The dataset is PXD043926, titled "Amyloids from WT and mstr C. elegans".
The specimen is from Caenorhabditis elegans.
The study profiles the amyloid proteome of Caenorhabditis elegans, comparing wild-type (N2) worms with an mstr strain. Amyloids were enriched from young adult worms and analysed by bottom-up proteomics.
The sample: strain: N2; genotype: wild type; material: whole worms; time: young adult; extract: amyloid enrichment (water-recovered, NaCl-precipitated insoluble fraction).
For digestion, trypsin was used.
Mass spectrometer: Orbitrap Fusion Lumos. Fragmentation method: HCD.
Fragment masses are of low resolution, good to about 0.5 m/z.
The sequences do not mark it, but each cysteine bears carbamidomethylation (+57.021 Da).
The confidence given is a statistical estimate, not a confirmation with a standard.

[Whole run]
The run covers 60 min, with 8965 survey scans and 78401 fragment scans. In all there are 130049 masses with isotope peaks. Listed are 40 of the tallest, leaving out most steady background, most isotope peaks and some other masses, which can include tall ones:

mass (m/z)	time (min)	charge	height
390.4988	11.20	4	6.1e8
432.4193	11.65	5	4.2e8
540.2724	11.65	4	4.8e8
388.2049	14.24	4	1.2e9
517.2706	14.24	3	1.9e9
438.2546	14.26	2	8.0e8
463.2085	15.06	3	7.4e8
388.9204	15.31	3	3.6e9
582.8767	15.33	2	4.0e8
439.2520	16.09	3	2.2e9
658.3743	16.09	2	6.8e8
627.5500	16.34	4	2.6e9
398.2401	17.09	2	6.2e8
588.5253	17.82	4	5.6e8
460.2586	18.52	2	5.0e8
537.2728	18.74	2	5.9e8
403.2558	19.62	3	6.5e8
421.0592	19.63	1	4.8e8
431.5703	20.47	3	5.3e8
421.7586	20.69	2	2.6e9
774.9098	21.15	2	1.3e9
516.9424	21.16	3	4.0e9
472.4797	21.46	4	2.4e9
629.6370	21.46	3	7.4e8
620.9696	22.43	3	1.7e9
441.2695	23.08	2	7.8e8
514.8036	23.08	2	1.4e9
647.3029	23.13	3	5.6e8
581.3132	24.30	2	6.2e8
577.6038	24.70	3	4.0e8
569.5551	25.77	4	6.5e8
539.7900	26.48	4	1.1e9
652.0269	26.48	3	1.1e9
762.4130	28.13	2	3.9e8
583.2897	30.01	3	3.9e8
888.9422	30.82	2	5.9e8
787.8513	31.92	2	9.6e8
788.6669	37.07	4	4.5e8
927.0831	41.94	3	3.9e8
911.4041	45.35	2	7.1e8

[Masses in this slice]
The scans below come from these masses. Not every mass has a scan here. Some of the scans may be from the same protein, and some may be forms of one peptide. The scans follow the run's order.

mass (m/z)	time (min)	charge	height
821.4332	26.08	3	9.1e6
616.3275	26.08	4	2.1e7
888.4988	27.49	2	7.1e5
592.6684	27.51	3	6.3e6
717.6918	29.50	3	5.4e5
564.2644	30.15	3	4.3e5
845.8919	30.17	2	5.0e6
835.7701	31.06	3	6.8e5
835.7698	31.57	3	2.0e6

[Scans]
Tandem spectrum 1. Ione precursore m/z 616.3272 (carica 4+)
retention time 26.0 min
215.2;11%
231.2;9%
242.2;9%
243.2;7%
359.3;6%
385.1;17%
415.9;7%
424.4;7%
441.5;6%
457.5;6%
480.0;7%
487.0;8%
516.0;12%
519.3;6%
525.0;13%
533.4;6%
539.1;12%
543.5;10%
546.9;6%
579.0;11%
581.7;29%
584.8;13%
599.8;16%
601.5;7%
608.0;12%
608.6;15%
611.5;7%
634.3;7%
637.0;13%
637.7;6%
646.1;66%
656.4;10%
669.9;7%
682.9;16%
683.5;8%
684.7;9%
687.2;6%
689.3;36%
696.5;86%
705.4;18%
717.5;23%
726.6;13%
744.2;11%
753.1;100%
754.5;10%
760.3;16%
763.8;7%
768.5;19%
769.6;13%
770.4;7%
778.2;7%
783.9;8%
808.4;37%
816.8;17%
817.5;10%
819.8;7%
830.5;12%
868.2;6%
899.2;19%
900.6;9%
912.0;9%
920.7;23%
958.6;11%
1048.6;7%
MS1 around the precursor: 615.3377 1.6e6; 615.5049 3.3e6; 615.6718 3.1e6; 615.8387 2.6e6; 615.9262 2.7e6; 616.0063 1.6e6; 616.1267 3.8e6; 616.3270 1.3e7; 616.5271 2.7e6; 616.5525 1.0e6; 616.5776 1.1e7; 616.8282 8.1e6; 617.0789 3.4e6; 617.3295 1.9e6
Ions assigned: 519.3 is y4 | 634.3 is y5 | 705.4 is y6 | 920.7 is y8 | 1048.6 is y9 | 525.0 is y9 2+ | 581.7 is y10 2+ | 646.1 is y11 2+ | 696.5 is y12 2+ | 753.1 is y13 2+ | 760.3 is y19 3+ | 441.5 is b4 | 717.5 is b6 | 359.3 is b6 2+ | 830.5 is b7 | 415.9 is b7 2+ | 958.6 is b8 | 480.0 is b8 2+ | 424.4 is b4-NH3
Rank 1: LAKQFELQLTELQSKADEQSR (99%)

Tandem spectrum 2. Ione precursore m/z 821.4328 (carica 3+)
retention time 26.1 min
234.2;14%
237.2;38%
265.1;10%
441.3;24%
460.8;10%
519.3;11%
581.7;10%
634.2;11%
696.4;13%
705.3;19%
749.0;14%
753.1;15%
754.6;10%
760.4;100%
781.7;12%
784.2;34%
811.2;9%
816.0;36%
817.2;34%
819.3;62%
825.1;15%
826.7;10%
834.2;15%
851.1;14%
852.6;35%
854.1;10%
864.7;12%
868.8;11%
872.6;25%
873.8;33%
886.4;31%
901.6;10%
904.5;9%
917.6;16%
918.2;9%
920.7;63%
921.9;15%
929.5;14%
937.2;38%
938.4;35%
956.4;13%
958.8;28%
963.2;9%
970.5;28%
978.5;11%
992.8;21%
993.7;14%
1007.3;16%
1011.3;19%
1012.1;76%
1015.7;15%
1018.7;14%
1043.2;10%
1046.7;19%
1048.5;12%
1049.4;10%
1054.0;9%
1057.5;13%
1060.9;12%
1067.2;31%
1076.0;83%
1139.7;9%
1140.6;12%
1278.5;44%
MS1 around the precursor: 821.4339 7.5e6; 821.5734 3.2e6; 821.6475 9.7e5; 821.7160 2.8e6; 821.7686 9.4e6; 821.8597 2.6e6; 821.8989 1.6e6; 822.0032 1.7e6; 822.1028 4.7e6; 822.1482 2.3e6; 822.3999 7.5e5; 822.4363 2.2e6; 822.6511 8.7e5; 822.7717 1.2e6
Same neutral mass as scan 1, at another charge and at about the same time. Shared peaks include that scan's y5, y6, y8, y9, y10 2+, y12 2+, y13 2+ and y19 3+.
Ions assigned: 519.3 is y4 | 634.2 is y5 | 705.3 is y6 | 920.7 is y8 | 460.8 is y8 2+ | 1048.5 is y9 | 581.7 is y10 2+ | 696.4 is y12 2+ | 753.1 is y13 2+ | 873.8 is y15 2+ | 1139.7 is y19 2+ | 760.4 is y19 3+ | 784.2 is y20 3+ | 441.3 is b4 | 958.8 is b8
Rank 1: LAKQFELQLTELQSKADEQSR (99%)

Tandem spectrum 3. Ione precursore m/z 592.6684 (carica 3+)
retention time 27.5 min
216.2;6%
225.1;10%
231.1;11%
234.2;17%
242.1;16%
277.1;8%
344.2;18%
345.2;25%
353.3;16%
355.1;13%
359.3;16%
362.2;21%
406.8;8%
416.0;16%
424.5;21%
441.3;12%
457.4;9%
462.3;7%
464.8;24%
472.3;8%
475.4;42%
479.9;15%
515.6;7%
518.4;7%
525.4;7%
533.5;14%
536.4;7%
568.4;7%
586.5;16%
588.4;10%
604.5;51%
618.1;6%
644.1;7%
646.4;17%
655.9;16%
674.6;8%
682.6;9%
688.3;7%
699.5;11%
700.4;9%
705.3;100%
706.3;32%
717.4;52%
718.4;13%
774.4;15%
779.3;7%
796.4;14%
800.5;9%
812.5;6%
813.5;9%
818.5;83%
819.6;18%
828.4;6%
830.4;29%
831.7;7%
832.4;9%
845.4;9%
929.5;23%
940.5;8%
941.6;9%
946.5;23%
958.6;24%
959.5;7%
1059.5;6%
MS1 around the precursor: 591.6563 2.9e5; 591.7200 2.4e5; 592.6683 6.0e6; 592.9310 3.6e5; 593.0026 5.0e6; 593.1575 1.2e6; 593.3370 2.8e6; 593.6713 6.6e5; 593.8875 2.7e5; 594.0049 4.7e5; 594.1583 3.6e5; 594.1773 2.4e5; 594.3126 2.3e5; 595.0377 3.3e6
Against scan 2, the neutral mass is about 686.29 Da lighter. Recurring here: scan 2's b4 and b8. Moved by the same mass, divided by the ion's charge: that scan's y8 to 234.2 (y2 here), y9 to 362.2 (y3 here), y12 2+ to 353.3 (y6 2+ here), y19 2+ to 796.4 (y13 2+ here).
Ions assigned: 234.2 is y2 | 362.2 is y3 | 475.4 is y4 | 604.5 is y5 | 705.3 is y6 | 353.3 is y6 2+ | 818.5 is y7 | 946.5 is y8 | 1059.5 is y9 | 796.4 is y13 2+ | 441.3 is b4 | 588.4 is b5 | 717.4 is b6 | 359.3 is b6 2+ | 830.4 is b7 | 416.0 is b7 2+ | 958.6 is b8 | 479.9 is b8 2+ | 536.4 is b9 2+ | 216.2 is y2-H2O | 344.2 is y3-H2O | 345.2 is y3-NH3 | 688.3 is y6-NH3 | 800.5 is y7-H2O | 929.5 is y8-NH3 | 464.8 is y8-H2O 2+ | 812.5 is b7-H2O | 406.8 is b7-H2O 2+ | 940.5 is b8-H2O | 706.3 is y6 iso1 | 718.4 is b6 iso1 | 819.6 is y7 iso1 | 959.5 is b8 iso1
Rank 1: LAKQFELQLTELQSK (99%)

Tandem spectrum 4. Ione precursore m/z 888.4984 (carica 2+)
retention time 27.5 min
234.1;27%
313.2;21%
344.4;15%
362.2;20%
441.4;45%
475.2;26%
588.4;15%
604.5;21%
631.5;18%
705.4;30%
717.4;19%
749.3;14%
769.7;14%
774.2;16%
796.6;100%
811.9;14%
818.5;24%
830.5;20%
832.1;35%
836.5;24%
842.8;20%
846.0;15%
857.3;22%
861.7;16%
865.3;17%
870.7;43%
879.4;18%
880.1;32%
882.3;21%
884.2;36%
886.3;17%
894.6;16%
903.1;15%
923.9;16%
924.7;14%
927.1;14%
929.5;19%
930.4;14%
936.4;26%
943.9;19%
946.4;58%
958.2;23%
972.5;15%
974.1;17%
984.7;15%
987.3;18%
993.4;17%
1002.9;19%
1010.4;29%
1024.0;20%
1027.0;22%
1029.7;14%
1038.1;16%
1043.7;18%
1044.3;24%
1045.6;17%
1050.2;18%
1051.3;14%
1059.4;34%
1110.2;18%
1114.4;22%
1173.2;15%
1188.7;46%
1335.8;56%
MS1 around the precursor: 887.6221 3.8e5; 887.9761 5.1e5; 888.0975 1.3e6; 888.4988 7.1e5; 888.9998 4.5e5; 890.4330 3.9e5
The same neutral mass as scan 3, in a different charge state and at about the same time. The peaks in common include that scan's y3, y4, y5, y6, y7, y8, y9 and y13 2+.
Ions assigned: 234.1 is y2 | 362.2 is y3 | 475.2 is y4 | 604.5 is y5 | 705.4 is y6 | 818.5 is y7 | 946.4 is y8 | 1059.4 is y9 | 1188.7 is y10 | 1335.8 is y11 | 796.6 is y13 2+ | 832.1 is y14 2+ | 313.2 is b3 | 441.4 is b4 | 588.4 is b5 | 717.4 is b6 | 830.5 is b7 | 929.5 is y8-NH3 | 879.4 is precursor-H2O 2+
Rank 1: LAKQFELQLTELQSK (99%)

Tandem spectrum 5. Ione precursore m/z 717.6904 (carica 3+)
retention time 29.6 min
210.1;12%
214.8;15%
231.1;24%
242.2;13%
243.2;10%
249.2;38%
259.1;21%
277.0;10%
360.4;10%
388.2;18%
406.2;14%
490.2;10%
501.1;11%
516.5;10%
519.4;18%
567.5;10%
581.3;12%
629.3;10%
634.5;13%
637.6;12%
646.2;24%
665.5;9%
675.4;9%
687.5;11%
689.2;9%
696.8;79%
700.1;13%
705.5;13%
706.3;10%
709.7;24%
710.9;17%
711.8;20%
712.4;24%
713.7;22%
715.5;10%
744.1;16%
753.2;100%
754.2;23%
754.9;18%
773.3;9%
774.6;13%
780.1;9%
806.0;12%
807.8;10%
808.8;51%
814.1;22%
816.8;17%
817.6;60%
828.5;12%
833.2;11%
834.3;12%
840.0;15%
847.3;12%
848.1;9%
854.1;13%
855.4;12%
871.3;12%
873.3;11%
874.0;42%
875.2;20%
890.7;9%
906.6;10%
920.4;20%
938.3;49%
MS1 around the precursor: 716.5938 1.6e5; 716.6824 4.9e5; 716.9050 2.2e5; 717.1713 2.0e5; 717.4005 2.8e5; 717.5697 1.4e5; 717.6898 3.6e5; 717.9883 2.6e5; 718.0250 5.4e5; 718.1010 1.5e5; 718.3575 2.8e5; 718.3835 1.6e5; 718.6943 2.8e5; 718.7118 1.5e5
Relative to scan 2, this peptide measures about 311.23 Da lighter. The peaks in common include scan 2's y4, y6, y8, y12 2+, y13 2+ and y15 2+.
Ions assigned: 519.4 is y4 | 705.5 is y6 | 833.2 is y7 | 920.4 is y8 | 696.8 is y12 2+ | 753.2 is y13 2+ | 817.6 is y14 2+ | 874.0 is y15 2+ | 938.3 is y16 2+ | 259.1 is b2-NH3 | 629.3 is b5-NH3 | 388.2 is b3-NH3 or y10 3+ | 646.2 is b5 or y11 2+
Rank 1: QFELQLTELQ(deam)SKADEQSR (50%); else QFELQ(deam)LTELQSKADEQSR (20%); else Q(deam)FELQLTELQSKADEQSR (15%)

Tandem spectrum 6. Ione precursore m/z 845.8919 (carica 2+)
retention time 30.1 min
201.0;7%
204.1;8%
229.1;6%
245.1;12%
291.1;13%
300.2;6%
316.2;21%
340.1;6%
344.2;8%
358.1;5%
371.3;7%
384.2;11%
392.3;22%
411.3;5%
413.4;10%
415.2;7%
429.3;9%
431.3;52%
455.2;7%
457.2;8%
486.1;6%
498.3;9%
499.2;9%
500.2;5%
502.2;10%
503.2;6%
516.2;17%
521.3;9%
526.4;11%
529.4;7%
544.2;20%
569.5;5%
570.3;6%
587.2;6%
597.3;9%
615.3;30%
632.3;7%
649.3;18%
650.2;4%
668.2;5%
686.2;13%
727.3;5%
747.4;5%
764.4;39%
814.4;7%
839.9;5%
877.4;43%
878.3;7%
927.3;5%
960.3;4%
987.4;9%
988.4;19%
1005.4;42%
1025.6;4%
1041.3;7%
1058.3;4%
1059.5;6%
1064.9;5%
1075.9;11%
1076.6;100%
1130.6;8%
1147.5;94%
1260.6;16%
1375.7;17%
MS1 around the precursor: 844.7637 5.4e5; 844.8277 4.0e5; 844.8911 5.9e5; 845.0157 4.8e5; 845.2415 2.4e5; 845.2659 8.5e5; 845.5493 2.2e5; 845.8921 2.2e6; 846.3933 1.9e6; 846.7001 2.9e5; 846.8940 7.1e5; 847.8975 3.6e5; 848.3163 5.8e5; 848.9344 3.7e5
Ions assigned: 204.1 is y2 | 291.1 is y3 | 392.3 is y4 | 521.3 is y5 | 649.3 is y6 | 764.4 is y7 | 877.4 is y8 | 1005.4 is y9 | 1076.6 is y10 | 1147.5 is y11 | 1260.6 is y12 | 1375.7 is y13 | 316.2 is b3 | 431.3 is b4 | 544.2 is b5 | 615.3 is b6 | 686.2 is b7 | 814.4 is b8 | 927.3 is b9 | 632.3 is y6-NH3 | 747.4 is y7-NH3 | 988.4 is y9-NH3 | 1059.5 is y10-NH3 | 1130.6 is y11-NH3 | 526.4 is b5-H2O | 597.3 is b6-H2O | 668.2 is b7-H2O | 1025.6 is b10-NH3 | 516.2 is a5 | 587.2 is a6 | 650.2 is y6 iso1 | 878.3 is y8 iso1
Rank 1: DAEDLAAQLDQETSGK (99%)

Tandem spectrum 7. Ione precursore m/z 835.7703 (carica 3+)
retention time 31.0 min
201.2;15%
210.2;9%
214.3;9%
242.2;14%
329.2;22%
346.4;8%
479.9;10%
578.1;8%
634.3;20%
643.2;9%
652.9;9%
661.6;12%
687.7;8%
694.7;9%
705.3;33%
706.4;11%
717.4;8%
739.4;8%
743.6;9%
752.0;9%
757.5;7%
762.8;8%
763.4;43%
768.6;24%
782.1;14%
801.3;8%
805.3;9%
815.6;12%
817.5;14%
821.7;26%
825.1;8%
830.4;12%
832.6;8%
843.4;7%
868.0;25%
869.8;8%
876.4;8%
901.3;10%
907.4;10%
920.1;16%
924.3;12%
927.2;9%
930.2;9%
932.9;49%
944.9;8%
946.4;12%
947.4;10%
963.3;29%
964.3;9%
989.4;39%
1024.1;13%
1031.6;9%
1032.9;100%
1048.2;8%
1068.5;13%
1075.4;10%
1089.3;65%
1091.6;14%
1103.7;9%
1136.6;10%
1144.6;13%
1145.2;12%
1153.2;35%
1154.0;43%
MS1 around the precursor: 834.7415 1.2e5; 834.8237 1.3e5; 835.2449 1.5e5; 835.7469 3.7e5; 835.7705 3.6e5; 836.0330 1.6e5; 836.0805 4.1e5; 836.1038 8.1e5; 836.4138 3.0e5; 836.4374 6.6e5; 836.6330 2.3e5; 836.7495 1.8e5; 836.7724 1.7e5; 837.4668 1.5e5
Ions assigned: 634.3 is y5 | 705.3 is y6 | 876.4 is y7 | 1091.6 is y9 | 1032.9 is y17 2+ | 717.4 is b6 | 479.9 is b8 2+ | 815.6 is b14 2+ | 901.3 is b15 2+ | 946.4 is y8-NH3 | 578.1 is b10-H2O 2+ | 706.4 is y6 iso1
Rank 1: LAKQFELQLTELQSK(carb)ADEQSR (40%)

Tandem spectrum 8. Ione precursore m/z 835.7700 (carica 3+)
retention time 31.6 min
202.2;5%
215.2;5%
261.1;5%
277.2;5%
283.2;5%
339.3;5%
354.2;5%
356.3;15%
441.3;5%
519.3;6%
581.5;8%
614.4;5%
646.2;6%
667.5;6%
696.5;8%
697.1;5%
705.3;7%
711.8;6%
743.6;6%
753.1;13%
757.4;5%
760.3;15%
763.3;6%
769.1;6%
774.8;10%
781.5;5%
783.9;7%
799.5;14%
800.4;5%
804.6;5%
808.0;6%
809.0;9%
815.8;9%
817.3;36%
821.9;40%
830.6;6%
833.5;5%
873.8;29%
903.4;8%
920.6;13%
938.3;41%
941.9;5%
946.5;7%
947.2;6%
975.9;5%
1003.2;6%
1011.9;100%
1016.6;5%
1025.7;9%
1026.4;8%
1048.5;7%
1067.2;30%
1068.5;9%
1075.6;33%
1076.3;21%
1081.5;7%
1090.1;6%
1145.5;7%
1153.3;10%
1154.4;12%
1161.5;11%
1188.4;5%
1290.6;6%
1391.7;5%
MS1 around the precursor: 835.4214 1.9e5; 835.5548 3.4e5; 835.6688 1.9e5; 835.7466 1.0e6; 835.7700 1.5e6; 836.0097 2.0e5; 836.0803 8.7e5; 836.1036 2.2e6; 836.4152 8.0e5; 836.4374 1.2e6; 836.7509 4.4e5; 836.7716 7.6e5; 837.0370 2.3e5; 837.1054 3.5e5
Compared with scan 1, the neutral mass is about 43.01 Da heavier. Recurring here: that scan's y4, y6, y8, y9, y10 2+, y12 2+ and y13 2+. Shifted by that mass, divided by the ion's charge: that scan's b6 to 760.3, y19 3+ to 774.8.
Ions assigned: 519.3 is y4 | 705.3 is y6 | 833.5 is y7 | 920.6 is y8 | 1048.5 is y9 | 1161.5 is y10 | 581.5 is y10 2+ | 1290.6 is y11 | 1391.7 is y12 | 696.5 is y12 2+ | 753.1 is y13 2+ | 817.3 is y14 2+ | 873.8 is y15 2+ | 938.3 is y16 2+ | 1011.9 is y17 2+ | 1075.6 is y18 2+ | 774.8 is y19 3+ | 356.3 is b3 | 760.3 is b6 | 903.4 is y8-NH3 | 339.3 is b3-NH3 | 614.4 is b5-NH3
Rank 1: LAK(carb)QFELQLTELQSKADEQSR (90%)

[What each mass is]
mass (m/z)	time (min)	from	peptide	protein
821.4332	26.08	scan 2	LAKQFELQLTELQSKADEQSR	unc-54
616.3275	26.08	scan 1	LAKQFELQLTELQSKADEQSR	unc-54
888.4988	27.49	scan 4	LAKQFELQLTELQSK	unc-54
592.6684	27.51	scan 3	LAKQFELQLTELQSK	unc-54
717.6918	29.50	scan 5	QFELQLTELQ(deam)SKADEQSR (site uncertain)	unc-54
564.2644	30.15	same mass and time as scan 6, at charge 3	DAEDLAAQLDQETSGK	unc-54
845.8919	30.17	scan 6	DAEDLAAQLDQETSGK	unc-54
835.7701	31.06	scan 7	LAKQFELQLTELQSK(carb)ADEQSR (only a guess)	unc-54, if the peptide is right
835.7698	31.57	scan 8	LAK(carb)QFELQLTELQSKADEQSR	unc-54

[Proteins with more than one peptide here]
- Scans 1, 2, 3, 4, 5, 6 and 8: 4 peptides of Myosin-4 (unc-54, P02566). These scans cover residues 1236-1251 and 1257-1277 of its 1963 residues. Scan 7 may belong here too.